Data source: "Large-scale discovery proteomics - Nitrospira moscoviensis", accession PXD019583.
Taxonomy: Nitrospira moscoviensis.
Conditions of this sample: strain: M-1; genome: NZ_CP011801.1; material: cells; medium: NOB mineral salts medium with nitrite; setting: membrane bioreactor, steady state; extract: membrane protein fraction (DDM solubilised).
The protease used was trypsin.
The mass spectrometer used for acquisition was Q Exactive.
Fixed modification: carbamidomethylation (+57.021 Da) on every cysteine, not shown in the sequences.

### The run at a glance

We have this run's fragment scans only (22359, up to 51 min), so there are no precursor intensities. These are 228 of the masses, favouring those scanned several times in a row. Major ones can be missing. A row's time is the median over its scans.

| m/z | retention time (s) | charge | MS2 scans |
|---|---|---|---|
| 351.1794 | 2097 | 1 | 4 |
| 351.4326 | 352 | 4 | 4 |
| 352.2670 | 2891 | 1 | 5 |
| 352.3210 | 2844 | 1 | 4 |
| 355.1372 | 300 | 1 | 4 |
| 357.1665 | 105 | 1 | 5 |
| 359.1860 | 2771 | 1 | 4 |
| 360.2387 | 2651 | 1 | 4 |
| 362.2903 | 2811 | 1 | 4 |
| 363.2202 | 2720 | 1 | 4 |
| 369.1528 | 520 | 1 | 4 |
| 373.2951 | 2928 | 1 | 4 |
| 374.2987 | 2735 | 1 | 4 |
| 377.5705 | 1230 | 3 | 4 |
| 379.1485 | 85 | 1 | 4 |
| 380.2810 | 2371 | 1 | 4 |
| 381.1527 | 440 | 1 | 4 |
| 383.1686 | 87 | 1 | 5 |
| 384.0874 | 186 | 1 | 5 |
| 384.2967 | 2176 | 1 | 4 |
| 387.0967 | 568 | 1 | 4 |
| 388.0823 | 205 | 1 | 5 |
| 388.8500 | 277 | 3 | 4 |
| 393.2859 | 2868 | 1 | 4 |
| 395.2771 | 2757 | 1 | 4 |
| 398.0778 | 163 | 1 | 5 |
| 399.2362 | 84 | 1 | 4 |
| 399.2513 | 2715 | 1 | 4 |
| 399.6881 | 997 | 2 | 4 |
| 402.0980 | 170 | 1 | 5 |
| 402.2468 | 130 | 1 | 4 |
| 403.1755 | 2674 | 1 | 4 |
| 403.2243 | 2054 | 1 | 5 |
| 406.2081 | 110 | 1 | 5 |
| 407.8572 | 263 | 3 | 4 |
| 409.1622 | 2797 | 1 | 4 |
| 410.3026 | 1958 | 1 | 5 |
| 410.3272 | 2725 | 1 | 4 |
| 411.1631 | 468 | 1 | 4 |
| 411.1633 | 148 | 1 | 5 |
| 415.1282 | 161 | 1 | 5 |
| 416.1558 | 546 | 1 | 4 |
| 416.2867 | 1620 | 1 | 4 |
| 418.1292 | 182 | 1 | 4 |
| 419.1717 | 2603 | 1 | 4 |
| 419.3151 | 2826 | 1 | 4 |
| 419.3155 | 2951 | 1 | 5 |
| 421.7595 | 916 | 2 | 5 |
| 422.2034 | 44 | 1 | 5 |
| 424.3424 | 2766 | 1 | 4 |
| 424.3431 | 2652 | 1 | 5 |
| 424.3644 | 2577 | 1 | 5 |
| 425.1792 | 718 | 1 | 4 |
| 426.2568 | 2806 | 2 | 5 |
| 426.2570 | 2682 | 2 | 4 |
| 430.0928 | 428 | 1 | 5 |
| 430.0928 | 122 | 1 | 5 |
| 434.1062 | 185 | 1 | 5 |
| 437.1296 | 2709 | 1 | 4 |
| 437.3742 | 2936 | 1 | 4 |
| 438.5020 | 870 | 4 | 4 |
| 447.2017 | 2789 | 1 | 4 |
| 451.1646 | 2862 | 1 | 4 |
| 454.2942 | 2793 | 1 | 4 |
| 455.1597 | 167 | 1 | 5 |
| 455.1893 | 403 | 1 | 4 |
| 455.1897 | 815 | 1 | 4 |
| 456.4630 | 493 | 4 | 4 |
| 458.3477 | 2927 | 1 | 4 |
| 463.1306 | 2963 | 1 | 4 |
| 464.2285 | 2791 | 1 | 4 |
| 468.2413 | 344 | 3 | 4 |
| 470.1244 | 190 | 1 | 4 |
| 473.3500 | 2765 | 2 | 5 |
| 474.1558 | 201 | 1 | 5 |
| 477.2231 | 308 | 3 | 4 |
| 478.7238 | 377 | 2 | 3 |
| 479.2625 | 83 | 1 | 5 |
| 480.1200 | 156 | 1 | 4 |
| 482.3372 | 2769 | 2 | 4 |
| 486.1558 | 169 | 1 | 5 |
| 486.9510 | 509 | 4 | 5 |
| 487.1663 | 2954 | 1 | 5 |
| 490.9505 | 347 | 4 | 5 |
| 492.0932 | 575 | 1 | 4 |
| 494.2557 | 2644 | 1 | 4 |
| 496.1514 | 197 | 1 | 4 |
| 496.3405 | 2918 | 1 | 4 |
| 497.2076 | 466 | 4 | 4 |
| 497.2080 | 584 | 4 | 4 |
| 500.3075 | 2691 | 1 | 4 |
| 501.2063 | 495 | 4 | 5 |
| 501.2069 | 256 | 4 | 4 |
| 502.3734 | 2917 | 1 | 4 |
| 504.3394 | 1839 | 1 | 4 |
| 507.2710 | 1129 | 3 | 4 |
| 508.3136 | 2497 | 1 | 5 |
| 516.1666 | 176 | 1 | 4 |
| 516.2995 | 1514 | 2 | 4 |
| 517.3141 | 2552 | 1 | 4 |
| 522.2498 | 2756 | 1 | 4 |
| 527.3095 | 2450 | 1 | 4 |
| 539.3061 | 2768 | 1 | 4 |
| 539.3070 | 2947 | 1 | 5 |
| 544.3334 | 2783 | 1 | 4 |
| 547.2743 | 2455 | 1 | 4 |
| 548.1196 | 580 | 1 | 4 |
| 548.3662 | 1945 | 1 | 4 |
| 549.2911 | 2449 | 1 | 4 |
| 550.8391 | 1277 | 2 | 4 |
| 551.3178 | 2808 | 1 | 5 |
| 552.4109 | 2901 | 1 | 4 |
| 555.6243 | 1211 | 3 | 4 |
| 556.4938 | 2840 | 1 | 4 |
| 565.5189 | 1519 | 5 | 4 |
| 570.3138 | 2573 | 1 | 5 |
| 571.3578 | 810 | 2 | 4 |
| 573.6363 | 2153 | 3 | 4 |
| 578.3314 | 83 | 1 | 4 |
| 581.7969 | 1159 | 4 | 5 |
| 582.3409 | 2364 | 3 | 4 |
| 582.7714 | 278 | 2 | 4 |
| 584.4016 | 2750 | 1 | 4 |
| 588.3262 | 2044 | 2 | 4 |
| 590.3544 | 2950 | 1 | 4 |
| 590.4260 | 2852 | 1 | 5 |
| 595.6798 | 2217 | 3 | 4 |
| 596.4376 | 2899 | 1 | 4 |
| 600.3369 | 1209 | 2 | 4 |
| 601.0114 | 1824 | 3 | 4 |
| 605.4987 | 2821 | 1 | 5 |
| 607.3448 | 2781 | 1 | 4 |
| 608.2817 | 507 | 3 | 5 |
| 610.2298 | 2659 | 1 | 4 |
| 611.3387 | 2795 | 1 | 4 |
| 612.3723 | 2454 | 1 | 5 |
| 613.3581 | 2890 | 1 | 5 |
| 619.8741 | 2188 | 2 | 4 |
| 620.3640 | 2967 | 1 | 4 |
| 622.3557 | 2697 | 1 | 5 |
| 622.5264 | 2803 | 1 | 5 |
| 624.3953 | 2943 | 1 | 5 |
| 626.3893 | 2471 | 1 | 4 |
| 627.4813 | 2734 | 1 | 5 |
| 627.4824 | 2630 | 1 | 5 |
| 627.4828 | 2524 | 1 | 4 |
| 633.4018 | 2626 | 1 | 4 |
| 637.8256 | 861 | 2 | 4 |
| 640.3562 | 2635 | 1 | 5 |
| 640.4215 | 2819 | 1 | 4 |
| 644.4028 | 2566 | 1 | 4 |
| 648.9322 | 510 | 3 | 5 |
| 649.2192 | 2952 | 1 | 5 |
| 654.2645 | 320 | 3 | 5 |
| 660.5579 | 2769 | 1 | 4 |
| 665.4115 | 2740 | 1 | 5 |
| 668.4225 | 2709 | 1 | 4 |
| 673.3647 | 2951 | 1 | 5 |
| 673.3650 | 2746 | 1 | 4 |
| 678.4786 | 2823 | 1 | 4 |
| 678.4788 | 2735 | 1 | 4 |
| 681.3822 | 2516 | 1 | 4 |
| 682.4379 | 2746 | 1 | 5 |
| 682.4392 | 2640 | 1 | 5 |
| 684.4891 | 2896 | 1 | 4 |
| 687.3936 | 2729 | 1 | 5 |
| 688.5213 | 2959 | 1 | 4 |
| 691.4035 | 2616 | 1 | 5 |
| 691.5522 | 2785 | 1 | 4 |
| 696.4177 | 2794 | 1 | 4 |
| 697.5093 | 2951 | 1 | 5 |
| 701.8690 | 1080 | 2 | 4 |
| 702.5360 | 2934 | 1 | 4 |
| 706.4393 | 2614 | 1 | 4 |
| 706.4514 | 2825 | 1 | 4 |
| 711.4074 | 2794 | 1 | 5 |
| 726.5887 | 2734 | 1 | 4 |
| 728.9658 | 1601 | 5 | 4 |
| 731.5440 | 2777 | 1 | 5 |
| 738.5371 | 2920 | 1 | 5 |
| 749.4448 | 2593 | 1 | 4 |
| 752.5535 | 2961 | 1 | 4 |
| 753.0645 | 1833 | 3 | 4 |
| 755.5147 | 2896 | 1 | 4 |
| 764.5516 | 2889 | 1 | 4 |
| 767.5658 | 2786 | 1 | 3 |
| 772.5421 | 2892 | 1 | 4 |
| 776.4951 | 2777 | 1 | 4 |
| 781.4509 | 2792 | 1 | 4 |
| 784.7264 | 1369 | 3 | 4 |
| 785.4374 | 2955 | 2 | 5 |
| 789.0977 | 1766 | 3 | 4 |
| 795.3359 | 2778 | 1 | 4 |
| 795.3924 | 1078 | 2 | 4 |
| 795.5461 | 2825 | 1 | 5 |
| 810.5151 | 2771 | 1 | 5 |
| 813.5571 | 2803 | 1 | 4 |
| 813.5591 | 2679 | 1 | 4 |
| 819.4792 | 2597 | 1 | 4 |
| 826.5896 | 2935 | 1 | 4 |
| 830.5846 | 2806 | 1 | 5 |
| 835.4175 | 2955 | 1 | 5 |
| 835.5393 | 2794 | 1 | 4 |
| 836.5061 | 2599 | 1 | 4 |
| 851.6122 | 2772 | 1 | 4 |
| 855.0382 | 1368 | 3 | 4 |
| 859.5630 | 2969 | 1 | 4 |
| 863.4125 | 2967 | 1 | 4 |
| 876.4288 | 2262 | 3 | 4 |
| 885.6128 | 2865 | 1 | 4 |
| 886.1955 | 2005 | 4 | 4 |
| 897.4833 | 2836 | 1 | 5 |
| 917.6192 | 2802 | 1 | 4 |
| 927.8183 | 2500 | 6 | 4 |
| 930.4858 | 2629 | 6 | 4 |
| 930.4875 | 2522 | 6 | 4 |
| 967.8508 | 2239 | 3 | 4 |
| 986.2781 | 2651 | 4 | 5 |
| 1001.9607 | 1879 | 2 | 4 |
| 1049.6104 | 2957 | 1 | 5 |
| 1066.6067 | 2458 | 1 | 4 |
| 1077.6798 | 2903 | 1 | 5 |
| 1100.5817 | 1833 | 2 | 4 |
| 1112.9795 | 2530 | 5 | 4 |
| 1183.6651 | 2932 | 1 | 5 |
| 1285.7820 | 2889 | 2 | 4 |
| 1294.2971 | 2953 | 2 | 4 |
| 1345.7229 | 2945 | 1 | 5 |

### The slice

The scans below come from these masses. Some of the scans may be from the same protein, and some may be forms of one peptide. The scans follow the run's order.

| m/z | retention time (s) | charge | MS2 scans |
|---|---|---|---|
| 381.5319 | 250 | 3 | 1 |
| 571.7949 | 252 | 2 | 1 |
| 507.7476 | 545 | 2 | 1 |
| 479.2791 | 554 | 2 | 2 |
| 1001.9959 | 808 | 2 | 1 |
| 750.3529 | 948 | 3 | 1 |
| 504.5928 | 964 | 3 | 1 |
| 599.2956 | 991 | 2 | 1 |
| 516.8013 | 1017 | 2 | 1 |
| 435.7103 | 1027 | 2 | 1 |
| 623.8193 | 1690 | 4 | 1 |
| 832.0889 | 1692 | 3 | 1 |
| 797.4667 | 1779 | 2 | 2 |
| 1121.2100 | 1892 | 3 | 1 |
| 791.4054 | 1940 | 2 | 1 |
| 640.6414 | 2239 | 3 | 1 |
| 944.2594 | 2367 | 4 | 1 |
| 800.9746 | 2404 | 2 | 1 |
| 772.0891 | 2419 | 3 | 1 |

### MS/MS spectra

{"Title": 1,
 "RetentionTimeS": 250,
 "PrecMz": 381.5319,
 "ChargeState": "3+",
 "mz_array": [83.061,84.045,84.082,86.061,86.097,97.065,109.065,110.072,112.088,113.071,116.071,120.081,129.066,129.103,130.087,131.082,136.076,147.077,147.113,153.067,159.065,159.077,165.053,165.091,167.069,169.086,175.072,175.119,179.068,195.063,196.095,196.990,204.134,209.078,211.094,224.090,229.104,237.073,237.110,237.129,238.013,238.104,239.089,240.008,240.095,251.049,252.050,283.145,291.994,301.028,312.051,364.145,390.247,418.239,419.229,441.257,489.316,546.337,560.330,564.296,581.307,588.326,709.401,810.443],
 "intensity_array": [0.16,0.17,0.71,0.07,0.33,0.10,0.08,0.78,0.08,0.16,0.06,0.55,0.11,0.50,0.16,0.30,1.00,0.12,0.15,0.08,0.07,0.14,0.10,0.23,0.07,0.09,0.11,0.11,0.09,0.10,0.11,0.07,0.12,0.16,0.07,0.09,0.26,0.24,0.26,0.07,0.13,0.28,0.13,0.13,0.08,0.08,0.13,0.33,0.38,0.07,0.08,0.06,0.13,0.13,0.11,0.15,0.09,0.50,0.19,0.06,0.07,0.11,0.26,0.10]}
Fragment matches:
84.08: immonium K-NH3
112.09: immonium R-NH3
129.10: y1-H2O
130.09: y1-NH3
131.08: a2
136.08: immonium Y
147.11: y1
159.08: b2
390.25: y3
489.32: y4
546.34: y5
709.40: y6
810.44: y7
Call: ASSSTYGVSRK
Estimated probability: 99%
From: Putative TonB-dependent siderophore receptor (NITMOv2_3447, A0A0K2GG49)

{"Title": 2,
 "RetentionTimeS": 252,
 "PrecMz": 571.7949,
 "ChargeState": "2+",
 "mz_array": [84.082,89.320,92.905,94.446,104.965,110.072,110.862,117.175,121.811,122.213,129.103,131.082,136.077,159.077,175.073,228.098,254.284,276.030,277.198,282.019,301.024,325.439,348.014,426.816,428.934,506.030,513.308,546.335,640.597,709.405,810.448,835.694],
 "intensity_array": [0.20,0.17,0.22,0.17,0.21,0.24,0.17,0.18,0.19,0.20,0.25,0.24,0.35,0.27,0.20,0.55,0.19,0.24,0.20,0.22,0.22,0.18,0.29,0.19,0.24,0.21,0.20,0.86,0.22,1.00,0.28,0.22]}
The same neutral mass as scan 1, in a different charge state and at about the same time. The peaks in common include scan 1's b2, y5, y6 and y7.
Fragment matches:
84.08: immonium K-NH3
129.10: y1-H2O
131.08: a2
136.08: immonium Y
159.08: b2
175.07: int(SS)
228.10: b3-H2O
546.34: y5
709.41: y6
810.45: y7
Call: ASSSTYGVSRK
Estimated probability: 90%
From: Putative TonB-dependent siderophore receptor (NITMOv2_3447, A0A0K2GG49)

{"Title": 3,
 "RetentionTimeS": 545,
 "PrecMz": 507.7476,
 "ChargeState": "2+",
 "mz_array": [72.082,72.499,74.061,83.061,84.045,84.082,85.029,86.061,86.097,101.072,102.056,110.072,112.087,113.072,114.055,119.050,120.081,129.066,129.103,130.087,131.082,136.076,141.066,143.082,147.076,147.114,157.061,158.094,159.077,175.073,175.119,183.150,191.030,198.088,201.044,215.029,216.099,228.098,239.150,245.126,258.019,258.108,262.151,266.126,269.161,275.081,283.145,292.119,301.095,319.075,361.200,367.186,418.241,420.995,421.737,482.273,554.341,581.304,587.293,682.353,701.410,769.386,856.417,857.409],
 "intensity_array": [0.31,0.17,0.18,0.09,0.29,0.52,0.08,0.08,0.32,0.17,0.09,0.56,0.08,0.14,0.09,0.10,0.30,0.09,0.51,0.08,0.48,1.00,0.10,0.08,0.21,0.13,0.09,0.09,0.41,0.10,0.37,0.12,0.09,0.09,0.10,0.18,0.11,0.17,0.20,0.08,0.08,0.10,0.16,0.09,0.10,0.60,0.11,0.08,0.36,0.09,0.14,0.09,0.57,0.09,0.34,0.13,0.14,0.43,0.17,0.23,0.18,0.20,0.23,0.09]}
Against scan 1, this peptide measures about 128.09 Da lighter. The peaks in common include that scan's b2. Moved by the same mass: scan 1's y3 to 262.15 (y2 here), y5 to 418.24 (y4 here), y6 to 581.30 (y5 here), y7 to 682.35 (y6 here).
Fragment matches:
72.08: immonium V
74.06: immonium T
112.09: immonium R-NH3
131.08: a2
136.08: immonium Y
141.07: b2-H2O
158.09: y1-NH3
159.08: b2
175.12: y1
228.10: b3-H2O
245.13: y2-NH3
262.15: y2
418.24: y4
581.30: y5
682.35: y6
769.39: y7
856.42: y8
Call: ASSSTYGVSR
Estimated probability: 99%
From: Putative TonB-dependent siderophore receptor (NITMOv2_3447, A0A0K2GG49)

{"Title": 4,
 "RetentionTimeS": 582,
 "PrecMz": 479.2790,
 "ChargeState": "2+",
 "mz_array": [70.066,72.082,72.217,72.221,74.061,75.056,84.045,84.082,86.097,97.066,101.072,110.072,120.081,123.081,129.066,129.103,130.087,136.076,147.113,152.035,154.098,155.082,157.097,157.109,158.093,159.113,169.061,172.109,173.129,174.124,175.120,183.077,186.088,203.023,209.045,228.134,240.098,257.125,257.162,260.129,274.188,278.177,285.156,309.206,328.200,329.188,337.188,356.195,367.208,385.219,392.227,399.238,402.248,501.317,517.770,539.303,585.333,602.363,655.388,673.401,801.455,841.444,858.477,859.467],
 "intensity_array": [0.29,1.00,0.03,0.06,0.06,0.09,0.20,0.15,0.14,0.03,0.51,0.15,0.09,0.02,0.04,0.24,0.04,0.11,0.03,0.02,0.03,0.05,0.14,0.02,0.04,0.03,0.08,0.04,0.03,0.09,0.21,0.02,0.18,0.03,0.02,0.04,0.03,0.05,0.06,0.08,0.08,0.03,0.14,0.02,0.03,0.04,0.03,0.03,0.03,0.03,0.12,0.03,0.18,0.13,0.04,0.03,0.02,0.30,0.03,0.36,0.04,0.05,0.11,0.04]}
Fragment matches:
72.08: immonium V
74.06: immonium T
84.05: immonium Q-NH3
101.07: immonium Q
129.10: a2
157.10: b2
157.11: y1-H2O
158.09: y1-NH3
175.12: y1
186.09: int(GQ)
228.13: int(VQ)
257.13: int(GQA)
257.16: a3
274.19: y2
285.16: b3
328.20: y6-H2O++
356.20: b4
385.22: y3-NH3
392.23: y7-H2O++
402.25: y3
501.32: y4
585.33: y5-NH3
602.36: y5
655.39: y6-H2O
673.40: y6
801.46: y7
841.44: y8-NH3
858.48: y8
Call: VGQATVQVR
Estimated probability: 99%
From: Putative TonB-dependent siderophore receptor (NITMOv2_3447, A0A0K2GG49)

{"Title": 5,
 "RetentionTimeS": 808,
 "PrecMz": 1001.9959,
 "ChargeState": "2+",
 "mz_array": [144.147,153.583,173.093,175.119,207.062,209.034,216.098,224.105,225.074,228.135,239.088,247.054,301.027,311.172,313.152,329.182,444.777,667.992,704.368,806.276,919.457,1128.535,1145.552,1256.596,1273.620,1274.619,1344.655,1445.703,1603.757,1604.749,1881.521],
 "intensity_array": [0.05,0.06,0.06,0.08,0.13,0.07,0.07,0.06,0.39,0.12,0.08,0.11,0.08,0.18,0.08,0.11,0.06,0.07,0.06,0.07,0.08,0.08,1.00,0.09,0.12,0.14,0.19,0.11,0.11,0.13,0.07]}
Fragment matches:
173.09: int(TA)
175.12: y1
216.10: int(NT)
228.14: b2
311.17: b3-H2O
329.18: b3
704.37: y6
919.46: y8
1128.54: y10-NH3
1145.55: y10
1256.60: y11-NH3
1273.62: y11
1274.62: y11 13C
1344.66: y12
1445.70: y13
1603.76: y15
1604.75: y15 13C
Call: LNTAGTTAQPENTTNNTVR
Estimated probability: 99%
From: Putative TonB-dependent siderophore receptor (NITMOv2_3447, A0A0K2GG49)

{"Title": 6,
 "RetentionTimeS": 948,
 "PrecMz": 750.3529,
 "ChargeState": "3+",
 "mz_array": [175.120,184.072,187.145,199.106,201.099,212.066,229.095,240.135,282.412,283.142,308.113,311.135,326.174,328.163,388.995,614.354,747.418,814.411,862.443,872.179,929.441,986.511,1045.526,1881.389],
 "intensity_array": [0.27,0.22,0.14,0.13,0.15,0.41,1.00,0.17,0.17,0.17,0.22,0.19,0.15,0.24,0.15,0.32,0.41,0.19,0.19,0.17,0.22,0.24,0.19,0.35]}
Fragment matches:
175.12: y1
201.10: a2
212.07: b2-NH3
229.10: b2
311.14: b3-NH3
328.16: b3
747.42: y6
814.41: y14++
862.44: y7
Call: NNVM(+15.99)FQIANHSDDSTVRER
Estimated probability: 90%
From: Lipoprotein (NITMOv2_4015, A0A0K2GHT1)

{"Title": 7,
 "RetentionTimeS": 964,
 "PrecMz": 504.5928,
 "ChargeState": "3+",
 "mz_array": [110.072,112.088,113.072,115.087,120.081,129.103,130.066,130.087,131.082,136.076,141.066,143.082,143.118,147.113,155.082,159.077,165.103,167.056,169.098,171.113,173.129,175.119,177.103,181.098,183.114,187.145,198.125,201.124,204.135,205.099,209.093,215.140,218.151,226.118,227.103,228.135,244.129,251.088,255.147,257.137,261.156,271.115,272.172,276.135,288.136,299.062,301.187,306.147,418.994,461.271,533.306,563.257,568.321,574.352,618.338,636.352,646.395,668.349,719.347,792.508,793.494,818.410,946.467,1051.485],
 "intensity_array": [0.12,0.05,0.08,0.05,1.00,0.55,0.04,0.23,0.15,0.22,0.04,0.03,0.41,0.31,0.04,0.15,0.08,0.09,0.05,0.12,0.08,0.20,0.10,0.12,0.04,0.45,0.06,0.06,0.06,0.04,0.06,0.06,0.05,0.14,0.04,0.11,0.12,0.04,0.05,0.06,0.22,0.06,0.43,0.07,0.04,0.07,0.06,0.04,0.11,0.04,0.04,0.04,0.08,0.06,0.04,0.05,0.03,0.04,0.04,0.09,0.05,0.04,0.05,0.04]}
Fragment matches:
112.09: immonium R-NH3
120.08: immonium F
129.10: y1-H2O
130.09: y1-NH3
131.08: y2++
141.07: b2-H2O
147.11: y1
159.08: b2
244.13: y2-NH3
261.16: y2
288.14: b3-H2O
306.15: b3
563.26: b5-H2O
668.35: y11-H2O++
Call: TGFQFDRTQAVNK
Estimated probability: 90%
From: Putative TonB-dependent siderophore receptor (NITMOv2_3447, A0A0K2GG49)

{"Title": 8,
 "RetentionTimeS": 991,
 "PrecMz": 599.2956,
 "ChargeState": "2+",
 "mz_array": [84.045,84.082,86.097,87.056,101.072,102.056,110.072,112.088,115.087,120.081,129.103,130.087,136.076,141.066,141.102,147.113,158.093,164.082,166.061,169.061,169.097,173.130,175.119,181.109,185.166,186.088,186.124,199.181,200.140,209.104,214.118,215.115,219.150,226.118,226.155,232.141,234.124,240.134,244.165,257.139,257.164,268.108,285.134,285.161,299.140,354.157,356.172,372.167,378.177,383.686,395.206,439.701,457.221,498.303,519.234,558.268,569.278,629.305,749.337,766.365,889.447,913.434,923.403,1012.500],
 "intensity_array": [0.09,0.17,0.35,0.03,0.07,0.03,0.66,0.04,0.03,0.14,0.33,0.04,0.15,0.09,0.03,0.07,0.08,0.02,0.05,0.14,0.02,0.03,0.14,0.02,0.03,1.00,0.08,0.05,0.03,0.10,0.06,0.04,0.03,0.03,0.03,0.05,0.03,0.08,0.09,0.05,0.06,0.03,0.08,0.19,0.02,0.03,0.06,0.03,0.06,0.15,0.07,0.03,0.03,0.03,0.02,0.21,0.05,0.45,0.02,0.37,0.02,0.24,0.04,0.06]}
Fragment matches:
87.06: immonium N
110.07: immonium H
112.09: immonium R-NH3
120.08: immonium F
136.08: immonium Y
158.09: a2
169.06: b2-NH3
175.12: y1
181.11: int(HA-CO)
186.09: b2
186.12: int(NV-CO)
209.10: int(HA)
214.12: int(NV)
215.12: y2-NH3
232.14: y2
257.14: int(FH-CO)
257.16: a3
285.13: int(FH)
356.17: int(FHA)
372.17: int(HAY)
378.18: y3-NH3
383.69: y6++
395.21: y3
457.22: y7++
519.23: int(FHAY)
558.27: y4
629.31: y5
749.34: y6-NH3
766.37: y6
913.43: y7
1012.50: y8
Call: ANVFHAYYGR
Estimated probability: 99%
From: Putative TonB-dependent siderophore receptor (NITMOv2_3447, A0A0K2GG49)

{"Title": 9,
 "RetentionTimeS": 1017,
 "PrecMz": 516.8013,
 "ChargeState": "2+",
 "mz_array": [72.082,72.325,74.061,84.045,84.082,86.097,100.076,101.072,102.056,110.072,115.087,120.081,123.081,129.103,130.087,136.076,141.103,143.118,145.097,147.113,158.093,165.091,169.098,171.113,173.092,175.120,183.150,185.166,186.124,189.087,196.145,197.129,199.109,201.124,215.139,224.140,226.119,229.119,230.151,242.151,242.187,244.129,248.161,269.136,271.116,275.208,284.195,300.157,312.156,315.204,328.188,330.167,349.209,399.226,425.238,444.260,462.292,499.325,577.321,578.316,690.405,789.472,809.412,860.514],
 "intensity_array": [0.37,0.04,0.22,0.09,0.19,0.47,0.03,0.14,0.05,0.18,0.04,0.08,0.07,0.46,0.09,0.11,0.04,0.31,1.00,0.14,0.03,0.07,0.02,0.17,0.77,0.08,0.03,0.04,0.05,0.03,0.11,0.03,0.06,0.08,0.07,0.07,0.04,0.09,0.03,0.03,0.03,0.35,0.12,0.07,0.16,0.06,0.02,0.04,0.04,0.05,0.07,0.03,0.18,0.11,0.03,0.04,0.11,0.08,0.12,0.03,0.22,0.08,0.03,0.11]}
Fragment matches:
72.08: immonium V
74.06: a1
84.08: immonium K-NH3
86.10: immonium L/I
129.10: y1-H2O
130.09: y1-NH3
143.12: int(AV-CO)
145.10: a2
147.11: y1
171.11: int(AV)
173.09: b2
197.13: int(IT-H2O)
201.12: int(ID-CO)
215.14: int(IT)
226.12: b3-H2O
229.12: int(ID)
230.15: y2-H2O
242.15: int(AAV)
244.13: b3
248.16: y2
284.20: int(AVI)
312.16: int(DIT-H2O)
328.19: int(VID)
330.17: int(DIT)
349.21: y3
399.23: int(AVID)
462.29: y4
577.32: y5
690.41: y6
789.47: y7
860.51: y8
Call: TAAVIDITTK
Estimated probability: 99%
From: Putative TonB-dependent siderophore receptor (NITMOv2_3447, A0A0K2GG49)

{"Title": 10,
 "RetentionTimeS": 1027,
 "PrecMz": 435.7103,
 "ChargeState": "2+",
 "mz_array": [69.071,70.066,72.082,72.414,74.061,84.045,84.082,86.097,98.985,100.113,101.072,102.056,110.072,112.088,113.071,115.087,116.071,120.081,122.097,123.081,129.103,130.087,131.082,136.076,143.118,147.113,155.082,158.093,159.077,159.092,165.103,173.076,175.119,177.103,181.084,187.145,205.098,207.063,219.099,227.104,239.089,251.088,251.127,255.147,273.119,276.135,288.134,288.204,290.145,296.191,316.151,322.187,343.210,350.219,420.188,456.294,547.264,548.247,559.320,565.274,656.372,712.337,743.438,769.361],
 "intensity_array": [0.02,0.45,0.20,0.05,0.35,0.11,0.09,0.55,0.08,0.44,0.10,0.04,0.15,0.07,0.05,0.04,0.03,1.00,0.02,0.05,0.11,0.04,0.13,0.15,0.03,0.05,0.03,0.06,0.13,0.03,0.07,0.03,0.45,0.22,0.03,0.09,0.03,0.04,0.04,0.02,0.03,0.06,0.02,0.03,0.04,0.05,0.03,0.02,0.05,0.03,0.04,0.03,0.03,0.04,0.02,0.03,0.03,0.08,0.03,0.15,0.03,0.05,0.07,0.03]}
Fragment matches:
74.06: a1
84.05: immonium Q-NH3
101.07: immonium Q
112.09: immonium R-NH3
120.08: immonium F
131.08: a2
158.09: y1-NH3
159.08: b2
175.12: y1
273.12: y2-NH3
288.13: b3-H2O
290.15: y2
420.19: y3-NH3
547.26: y4-H2O
548.25: y4-NH3
565.27: y4
712.34: y5
769.36: y6
Call: TGFQFDR
Estimated probability: 99%
From: Putative TonB-dependent siderophore receptor (NITMOv2_3447, A0A0K2GG49)

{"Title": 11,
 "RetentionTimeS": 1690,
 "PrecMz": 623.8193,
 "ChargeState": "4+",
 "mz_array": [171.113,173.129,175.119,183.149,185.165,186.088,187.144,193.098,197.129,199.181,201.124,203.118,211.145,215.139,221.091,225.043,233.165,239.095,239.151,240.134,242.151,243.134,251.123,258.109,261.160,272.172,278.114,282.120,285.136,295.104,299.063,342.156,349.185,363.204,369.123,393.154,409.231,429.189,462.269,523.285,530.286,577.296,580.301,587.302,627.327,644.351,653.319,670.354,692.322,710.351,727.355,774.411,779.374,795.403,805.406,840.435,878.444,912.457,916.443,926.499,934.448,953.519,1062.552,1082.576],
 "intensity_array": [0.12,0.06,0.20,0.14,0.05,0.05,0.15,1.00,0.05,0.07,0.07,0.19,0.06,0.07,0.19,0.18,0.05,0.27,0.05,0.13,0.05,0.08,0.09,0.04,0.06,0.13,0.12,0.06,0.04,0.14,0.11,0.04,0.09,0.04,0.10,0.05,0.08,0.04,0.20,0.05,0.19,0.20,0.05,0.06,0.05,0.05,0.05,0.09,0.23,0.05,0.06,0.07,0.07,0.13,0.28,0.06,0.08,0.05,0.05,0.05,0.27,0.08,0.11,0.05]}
Fragment matches:
171.11: int(GL)
173.13: int(IS-CO)
175.12: y1
193.10: a2
201.12: int(IS)
215.14: int(LE-CO)
221.09: b2
233.17: int(FL-CO)
242.15: int(LQ)
243.13: int(LE)
258.11: int(EQ)
261.16: int(FL)
278.11: b3
282.12: int(SGH)
285.14: int(HF)
342.16: int(GHF)
349.19: y3
429.19: int(SGHF)
462.27: y4
577.30: y5
587.30: b11++
692.32: y6
805.41: y7
916.44: y8-H2O
934.45: y8
1062.55: y9
Call: GYGLQSGHFLLEQKEIDDISSR
Estimated probability: 99%
From: Putative TonB-dependent siderophore receptor (NITMOv2_3447, A0A0K2GG49)

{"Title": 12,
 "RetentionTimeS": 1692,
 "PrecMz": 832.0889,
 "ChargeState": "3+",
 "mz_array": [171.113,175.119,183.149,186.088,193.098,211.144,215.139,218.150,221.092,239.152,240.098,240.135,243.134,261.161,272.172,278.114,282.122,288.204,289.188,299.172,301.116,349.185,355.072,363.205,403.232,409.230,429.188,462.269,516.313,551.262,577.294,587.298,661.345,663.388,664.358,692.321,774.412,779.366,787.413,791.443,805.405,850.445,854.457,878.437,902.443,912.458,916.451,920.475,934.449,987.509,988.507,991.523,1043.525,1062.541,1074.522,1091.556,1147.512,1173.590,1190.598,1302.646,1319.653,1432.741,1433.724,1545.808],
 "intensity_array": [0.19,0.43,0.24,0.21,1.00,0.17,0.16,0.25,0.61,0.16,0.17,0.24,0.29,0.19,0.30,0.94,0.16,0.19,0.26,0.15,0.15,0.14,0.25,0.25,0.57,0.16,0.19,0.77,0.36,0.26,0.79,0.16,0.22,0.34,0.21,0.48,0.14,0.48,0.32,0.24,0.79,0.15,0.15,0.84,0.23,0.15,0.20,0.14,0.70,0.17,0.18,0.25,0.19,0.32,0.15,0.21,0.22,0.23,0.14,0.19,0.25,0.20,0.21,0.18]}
Fragment matches:
171.11: int(GL)
175.12: y1
193.10: a2
215.14: int(LE-CO)
221.09: b2
243.13: int(LE)
261.16: int(FL)
278.11: b3
282.12: int(SGH)
299.17: int(GLQ)
349.19: y3
429.19: int(SGHF)
462.27: y4
577.29: y5
587.30: b11++
692.32: y6
805.41: y7
916.45: y8-H2O
934.45: y8
987.51: y17++
1062.54: y9
1173.59: b11
1190.60: y10
1302.65: b12
1319.65: y11
1432.74: y12
1545.81: y13
Call: GYGLQSGHFLLEQKEIDDISSR at M+2
Estimated probability: 99%
From: Putative TonB-dependent siderophore receptor (NITMOv2_3447, A0A0K2GG49)

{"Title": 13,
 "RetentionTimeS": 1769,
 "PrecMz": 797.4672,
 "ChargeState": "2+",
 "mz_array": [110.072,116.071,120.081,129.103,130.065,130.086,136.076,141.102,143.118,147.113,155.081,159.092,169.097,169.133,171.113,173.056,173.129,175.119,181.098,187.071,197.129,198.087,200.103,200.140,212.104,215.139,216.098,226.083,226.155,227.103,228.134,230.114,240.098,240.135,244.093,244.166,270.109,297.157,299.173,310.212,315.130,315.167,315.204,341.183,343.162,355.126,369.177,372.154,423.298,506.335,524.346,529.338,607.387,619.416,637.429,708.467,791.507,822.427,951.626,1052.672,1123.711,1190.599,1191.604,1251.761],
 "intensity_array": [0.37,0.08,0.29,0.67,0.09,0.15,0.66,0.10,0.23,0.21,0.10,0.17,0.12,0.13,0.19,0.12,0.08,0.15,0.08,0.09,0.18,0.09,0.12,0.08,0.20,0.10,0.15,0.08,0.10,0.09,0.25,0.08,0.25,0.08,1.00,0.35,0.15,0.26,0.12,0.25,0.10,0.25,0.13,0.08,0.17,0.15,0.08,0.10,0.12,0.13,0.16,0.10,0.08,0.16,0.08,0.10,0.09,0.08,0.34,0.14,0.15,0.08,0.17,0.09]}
Fragment matches:
129.10: y1-H2O
130.09: y1-NH3
147.11: y1
173.06: b2
216.10: a3
226.08: b3-H2O
226.16: y2-H2O
244.09: b3
244.17: y2
299.17: int(AVQ)
310.21: int(PVI)
315.17: a4
315.20: y3
343.16: b4
423.30: int(PVIL)
524.35: int(PVILT)
529.34: y5
637.43: int(PVILTL)
951.63: y9
1052.67: y10
1123.71: y11
1251.76: y12
Call: GDAVQATPVILTLAPK
Estimated probability: 99%
From: Putative TonB-dependent siderophore receptor (NITMOv2_3447, A0A0K2GG49)

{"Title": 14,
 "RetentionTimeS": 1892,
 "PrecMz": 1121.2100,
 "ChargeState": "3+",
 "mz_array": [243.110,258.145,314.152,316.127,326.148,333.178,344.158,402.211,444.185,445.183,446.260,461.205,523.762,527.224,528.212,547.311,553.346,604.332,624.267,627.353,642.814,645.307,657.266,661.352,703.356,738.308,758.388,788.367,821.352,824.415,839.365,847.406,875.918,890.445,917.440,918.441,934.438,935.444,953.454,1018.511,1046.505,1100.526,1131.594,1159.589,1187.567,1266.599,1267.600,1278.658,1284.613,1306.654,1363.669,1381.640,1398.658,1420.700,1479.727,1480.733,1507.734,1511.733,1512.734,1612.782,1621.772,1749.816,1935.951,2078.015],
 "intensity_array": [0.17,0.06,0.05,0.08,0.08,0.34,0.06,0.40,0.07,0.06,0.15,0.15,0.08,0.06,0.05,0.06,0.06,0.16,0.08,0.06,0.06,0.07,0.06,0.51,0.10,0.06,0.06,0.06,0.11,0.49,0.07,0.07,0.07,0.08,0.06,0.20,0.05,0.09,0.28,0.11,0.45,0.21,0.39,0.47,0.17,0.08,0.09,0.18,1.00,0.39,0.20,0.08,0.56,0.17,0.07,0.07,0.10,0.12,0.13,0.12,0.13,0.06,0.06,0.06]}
Fragment matches:
243.11: int(NQ)
258.15: y2-H2O
316.13: int(GGSN)
326.15: int(NQT-H2O)
333.18: y3
344.16: int(NQT)
402.21: b4
446.26: y4
461.21: int(PSFE)
523.76: b11++
547.31: y5
604.33: y6
624.27: int(PSFEY)
642.81: y12++
661.35: y7
703.36: b7
824.42: y8
847.41: b9
890.45: a10
917.44: b19-NH3++
918.44: b10
935.44: y9-H2O
953.45: y9
1018.51: a11
1046.51: b11
1100.53: y10
1131.59: a12
1159.59: b12
1187.57: y11
1266.60: y12-H2O
1267.60: y12-NH3
1278.66: a13
1284.61: y12
1306.65: b13
1363.67: b14
1381.64: y13-NH3
1398.66: y13
1420.70: b15
1480.73: y29++
1507.73: b16
1511.73: y14
1512.73: y14 13C
1612.78: y15
1621.77: b17
1749.82: b18
2078.02: b21
Call: SGTRPGFGSAQIFGGSNQTINPSFEYGGTIGEK
Estimated probability: 99%
From: Putative TonB-dependent siderophore receptor (NITMOv2_3447, A0A0K2GG49)

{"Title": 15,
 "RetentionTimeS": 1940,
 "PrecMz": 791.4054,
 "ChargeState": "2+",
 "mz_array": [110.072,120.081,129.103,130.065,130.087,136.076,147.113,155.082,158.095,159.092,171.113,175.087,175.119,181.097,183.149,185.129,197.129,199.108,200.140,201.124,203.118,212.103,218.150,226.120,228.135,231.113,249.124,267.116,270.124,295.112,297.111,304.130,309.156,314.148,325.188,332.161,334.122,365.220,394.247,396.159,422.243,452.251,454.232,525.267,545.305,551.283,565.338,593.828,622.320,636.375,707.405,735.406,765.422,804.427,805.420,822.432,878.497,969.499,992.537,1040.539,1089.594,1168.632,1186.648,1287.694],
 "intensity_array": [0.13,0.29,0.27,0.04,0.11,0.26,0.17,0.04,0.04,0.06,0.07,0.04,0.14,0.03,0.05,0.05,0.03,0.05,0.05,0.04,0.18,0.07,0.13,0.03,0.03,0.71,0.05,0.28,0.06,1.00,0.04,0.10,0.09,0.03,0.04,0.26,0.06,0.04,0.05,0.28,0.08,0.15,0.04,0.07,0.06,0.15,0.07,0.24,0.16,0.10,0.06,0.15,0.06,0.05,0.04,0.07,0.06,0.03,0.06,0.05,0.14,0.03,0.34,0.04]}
Fragment matches:
120.08: immonium F
129.10: y1-H2O
130.09: y1-NH3
147.11: y1
171.11: int(TP-CO)
181.10: int(TP-H2O)
185.13: int(AI)
199.11: int(TP)
200.14: y2-H2O
201.12: y2-NH3
212.10: int(PN)
218.15: y2
228.14: int(NL)
231.11: b2-CH4SO
249.12: int(FT)
267.12: a2
295.11: b2
309.16: int(PPN)
325.19: int(PNL)
332.16: b3-CH4SO
365.22: y3
396.16: b3
422.24: int(PPNL)
452.25: y4
454.23: int(PNLE)
525.27: int(PNLEA)
545.31: y10++
551.28: int(PPNLE)
565.34: y5
593.83: y11++
622.32: int(PPNLEA)
636.38: y6
765.42: y7
878.50: y8
992.54: y9
1089.59: y10
1168.63: y11-H2O
1186.65: y11
1287.69: y12
Call: M(+15.99)FTPPNLEAISFAK
Estimated probability: 99%
From: Putative TonB-dependent siderophore receptor (NITMOv2_3447, A0A0K2GG49)

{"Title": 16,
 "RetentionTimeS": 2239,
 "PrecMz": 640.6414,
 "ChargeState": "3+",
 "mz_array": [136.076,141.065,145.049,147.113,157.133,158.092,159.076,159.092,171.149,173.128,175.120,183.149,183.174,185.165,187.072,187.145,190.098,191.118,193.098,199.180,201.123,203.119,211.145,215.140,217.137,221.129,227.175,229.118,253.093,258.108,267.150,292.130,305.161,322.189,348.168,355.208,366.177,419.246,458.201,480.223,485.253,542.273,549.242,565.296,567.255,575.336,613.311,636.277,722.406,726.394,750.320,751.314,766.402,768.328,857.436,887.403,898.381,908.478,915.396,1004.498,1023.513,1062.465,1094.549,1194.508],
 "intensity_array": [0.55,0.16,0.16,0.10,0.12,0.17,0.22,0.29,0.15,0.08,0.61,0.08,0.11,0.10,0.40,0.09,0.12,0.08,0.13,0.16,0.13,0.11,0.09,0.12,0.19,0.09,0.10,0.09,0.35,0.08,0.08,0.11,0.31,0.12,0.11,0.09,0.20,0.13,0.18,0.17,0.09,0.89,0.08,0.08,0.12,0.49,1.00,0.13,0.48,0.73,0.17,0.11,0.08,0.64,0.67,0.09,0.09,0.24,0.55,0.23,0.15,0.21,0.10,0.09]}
Fragment matches:
136.08: immonium Y
158.09: y1-NH3
175.12: y1
201.12: int(DI-CO)
229.12: int(DI)
253.09: b2
292.13: int(AGY)
305.16: y2-NH3
322.19: y2
348.17: b3-H2O
366.18: b3
458.20: b8++
480.22: b4
485.25: y3
542.27: y4
549.24: b5-H2O
567.26: b5
613.31: y5
636.28: b6-H2O
726.39: y6
750.32: b7-H2O
768.33: b7
857.44: y7
887.40: a8
915.40: b8
1004.50: y8
1062.47: b9
Call: HDINSSNFFMLAGYFR at M+1
Estimated probability: 99%
From: Putative TonB-dependent siderophore receptor (NITMOv2_3447, A0A0K2GG49)

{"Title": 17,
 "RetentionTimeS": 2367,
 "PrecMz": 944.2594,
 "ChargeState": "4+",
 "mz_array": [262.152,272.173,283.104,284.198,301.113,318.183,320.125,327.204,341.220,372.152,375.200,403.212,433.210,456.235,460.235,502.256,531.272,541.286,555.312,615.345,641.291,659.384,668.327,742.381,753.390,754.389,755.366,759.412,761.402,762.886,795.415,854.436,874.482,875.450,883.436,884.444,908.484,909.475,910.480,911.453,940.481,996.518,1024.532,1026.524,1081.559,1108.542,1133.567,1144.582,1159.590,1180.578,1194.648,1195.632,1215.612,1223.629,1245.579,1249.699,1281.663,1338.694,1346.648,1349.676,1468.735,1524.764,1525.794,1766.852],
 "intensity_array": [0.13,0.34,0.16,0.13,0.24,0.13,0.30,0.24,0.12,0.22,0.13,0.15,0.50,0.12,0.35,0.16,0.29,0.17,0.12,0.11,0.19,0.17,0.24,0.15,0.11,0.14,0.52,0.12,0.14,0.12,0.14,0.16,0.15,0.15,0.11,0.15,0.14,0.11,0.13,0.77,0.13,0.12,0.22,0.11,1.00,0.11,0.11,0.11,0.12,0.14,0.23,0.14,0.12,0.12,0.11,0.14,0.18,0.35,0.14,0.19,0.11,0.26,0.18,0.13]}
Fragment matches:
272.17: y2
284.20: int(LLG)
318.18: int(LGF)
320.13: int(GFD)
327.20: int(IVN)
341.22: int(NLL)
372.15: int(QGEG)
403.21: y3
433.21: int(LGFD)
456.24: y9++
460.24: y4
531.27: y5
541.29: y11++
659.38: b6
668.33: y6
755.37: y7
762.89: y16++
854.44: y8
911.45: y9
940.48: y19++
1024.53: y10
1081.56: y11
1159.59: y22++
1194.65: y12
1223.63: y23++
1281.66: y13
1338.69: y14
1524.76: y16
1766.85: y18
Call: LLLGFDIVNLLDQKYFINQGEGSIGLGVSHAGMPR at M+2
Estimated probability: 95%
From: Putative TonB-dependent siderophore receptor (NITMOv2_3447, A0A0K2GG49)

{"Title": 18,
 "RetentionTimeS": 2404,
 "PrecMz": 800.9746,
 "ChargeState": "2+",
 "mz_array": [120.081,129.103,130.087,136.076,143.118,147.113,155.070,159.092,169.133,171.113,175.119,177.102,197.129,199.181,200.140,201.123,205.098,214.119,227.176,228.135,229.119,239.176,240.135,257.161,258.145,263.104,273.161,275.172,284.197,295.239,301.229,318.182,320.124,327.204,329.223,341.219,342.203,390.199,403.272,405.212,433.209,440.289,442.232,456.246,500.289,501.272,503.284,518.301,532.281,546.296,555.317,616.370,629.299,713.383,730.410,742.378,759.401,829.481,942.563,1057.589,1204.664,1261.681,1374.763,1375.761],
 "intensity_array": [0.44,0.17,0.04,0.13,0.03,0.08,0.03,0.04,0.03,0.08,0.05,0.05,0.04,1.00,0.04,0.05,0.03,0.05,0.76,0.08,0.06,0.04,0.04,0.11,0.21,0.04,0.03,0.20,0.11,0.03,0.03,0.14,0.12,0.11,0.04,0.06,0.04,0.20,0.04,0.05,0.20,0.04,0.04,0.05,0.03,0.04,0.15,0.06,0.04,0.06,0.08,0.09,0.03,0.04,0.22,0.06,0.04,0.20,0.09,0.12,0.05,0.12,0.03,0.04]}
Fragment matches:
120.08: immonium F
129.10: y1-H2O
130.09: y1-NH3
143.12: int(LG-CO)
147.11: y1
171.11: int(LG)
177.10: int(GF-CO)
199.18: a2
200.14: int(NL-CO)
201.12: int(DI-CO)
205.10: int(GF)
214.12: int(VN)
227.18: b2
228.14: int(NL)
229.12: int(DI)
257.16: y2-H2O
258.15: y2-NH3
263.10: int(FD)
275.17: y2
284.20: int(LLG)
318.18: int(LGF)
320.12: int(GFD)
327.20: int(IVN)
341.22: int(NLL)
342.20: int(LLD)
390.20: y3
433.21: int(LGFD)
440.29: int(IVNL)
442.23: int(DIVN)
456.25: int(NLLD)
503.28: y4
616.37: y5
713.38: y6-NH3
730.41: y6
829.48: y7
942.56: y8
1057.59: y9
1204.66: y10
1261.68: y11
1374.76: y12
1375.76: y12 13C
Call: LLLGFDIVNLLDQK
Estimated probability: 99%
From: Putative TonB-dependent siderophore receptor (NITMOv2_3447, A0A0K2GG49)

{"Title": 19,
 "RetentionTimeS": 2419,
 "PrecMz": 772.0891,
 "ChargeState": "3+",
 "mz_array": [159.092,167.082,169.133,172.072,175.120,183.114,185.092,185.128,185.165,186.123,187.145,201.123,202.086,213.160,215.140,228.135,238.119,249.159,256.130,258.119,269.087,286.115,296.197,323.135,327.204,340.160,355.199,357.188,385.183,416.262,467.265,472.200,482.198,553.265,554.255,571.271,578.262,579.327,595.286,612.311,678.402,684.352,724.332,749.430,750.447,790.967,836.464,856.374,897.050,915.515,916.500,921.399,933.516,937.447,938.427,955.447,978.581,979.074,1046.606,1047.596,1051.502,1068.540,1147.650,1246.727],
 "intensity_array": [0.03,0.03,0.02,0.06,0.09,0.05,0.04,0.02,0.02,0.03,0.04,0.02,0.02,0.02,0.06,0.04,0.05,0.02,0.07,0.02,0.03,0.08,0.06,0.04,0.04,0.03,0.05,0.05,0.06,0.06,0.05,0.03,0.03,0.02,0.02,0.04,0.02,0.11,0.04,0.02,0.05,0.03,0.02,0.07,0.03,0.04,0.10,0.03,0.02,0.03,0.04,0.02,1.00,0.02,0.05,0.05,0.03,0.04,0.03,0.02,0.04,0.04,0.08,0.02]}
Fragment matches:
167.08: int(PS-H2O)
172.07: b2
175.12: y1
183.11: int(VT-H2O)
185.09: int(PS)
185.13: int(AL)
185.17: int(VL-CO)
187.15: int(TI-CO)
201.12: int(VT)
213.16: int(VL)
215.14: int(TI)
228.14: int(NL)
238.12: int(PSA-H2O)
256.13: int(PSA)
258.12: a3
269.09: b3-NH3
286.12: b3
327.20: int(VNL)
355.20: int(PSAV)
357.19: a4
385.18: b4
416.26: y4
467.27: y9++
482.20: b5-NH3
579.33: y5
595.29: b6-NH3
612.31: b6
678.40: y6
724.33: b7-NH3
749.43: y7
836.46: y8
856.37: b8
915.52: y9-H2O
916.50: y9-NH3
933.52: y9
937.45: b9-H2O
938.43: b9-NH3
955.45: b9
1046.61: y10
1051.50: b10-NH3
1068.54: b10
1147.65: y11
1246.73: y12
Call: GNNVNLEDVLVTIPSAVYGALR
Estimated probability: 99%
From: Putative TonB-dependent siderophore receptor (NITMOv2_3447, A0A0K2GG49)

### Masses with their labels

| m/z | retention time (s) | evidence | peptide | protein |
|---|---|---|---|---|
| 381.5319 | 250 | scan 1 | ASSSTYGVSRK | Putative TonB-dependent siderophore receptor (A0A0K2GG49) |
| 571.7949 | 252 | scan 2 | ASSSTYGVSRK | Putative TonB-dependent siderophore receptor (A0A0K2GG49) |
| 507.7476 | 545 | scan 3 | ASSSTYGVSR | Putative TonB-dependent siderophore receptor (A0A0K2GG49) |
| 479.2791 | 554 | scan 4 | VGQATVQVR | Putative TonB-dependent siderophore receptor (A0A0K2GG49) |
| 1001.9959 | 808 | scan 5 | LNTAGTTAQPENTTNNTVR | Putative TonB-dependent siderophore receptor (A0A0K2GG49) |
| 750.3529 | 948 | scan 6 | NNVM(+15.99)FQIANHSDDSTVRER | Lipoprotein (A0A0K2GHT1) |
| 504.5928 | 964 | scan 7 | TGFQFDRTQAVNK | Putative TonB-dependent siderophore receptor (A0A0K2GG49) |
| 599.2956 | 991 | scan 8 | ANVFHAYYGR | Putative TonB-dependent siderophore receptor (A0A0K2GG49) |
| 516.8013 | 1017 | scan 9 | TAAVIDITTK | Putative TonB-dependent siderophore receptor (A0A0K2GG49) |
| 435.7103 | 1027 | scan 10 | TGFQFDR | Putative TonB-dependent siderophore receptor (A0A0K2GG49) |
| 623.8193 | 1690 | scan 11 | GYGLQSGHFLLEQKEIDDISSR | Putative TonB-dependent siderophore receptor (A0A0K2GG49) |
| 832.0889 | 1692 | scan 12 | GYGLQSGHFLLEQKEIDDISSR at M+2 | Putative TonB-dependent siderophore receptor (A0A0K2GG49) |
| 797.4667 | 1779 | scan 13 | GDAVQATPVILTLAPK | Putative TonB-dependent siderophore receptor (A0A0K2GG49) |
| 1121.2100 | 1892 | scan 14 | SGTRPGFGSAQIFGGSNQTINPSFEYGGTIGEK | Putative TonB-dependent siderophore receptor (A0A0K2GG49) |
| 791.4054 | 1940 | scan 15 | M(+15.99)FTPPNLEAISFAK | Putative TonB-dependent siderophore receptor (A0A0K2GG49) |
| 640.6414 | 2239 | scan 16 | HDINSSNFFMLAGYFR at M+1 | Putative TonB-dependent siderophore receptor (A0A0K2GG49) |
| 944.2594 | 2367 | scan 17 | LLLGFDIVNLLDQKYFINQGEGSIGLGVSHAGMPR at M+2 | Putative TonB-dependent siderophore receptor (A0A0K2GG49) |
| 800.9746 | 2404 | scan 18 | LLLGFDIVNLLDQK | Putative TonB-dependent siderophore receptor (A0A0K2GG49) |
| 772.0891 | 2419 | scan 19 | GNNVNLEDVLVTIPSAVYGALR | Putative TonB-dependent siderophore receptor (A0A0K2GG49) |

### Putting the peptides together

- Scans 1, 2, 3, 4, 5, 7, 8, 9, 10, 11, 12, 13, 14, 15, 16, 17, 18 and 19: 16 peptides of Putative TonB-dependent siderophore receptor (NITMOv2_3447, A0A0K2GG49). These scans cover residues 53-61, 107-122, 140-150, 158-179, 234-276, 388-403, 456-468, 542-584, 667-688 and 763-797 of its 807 residues.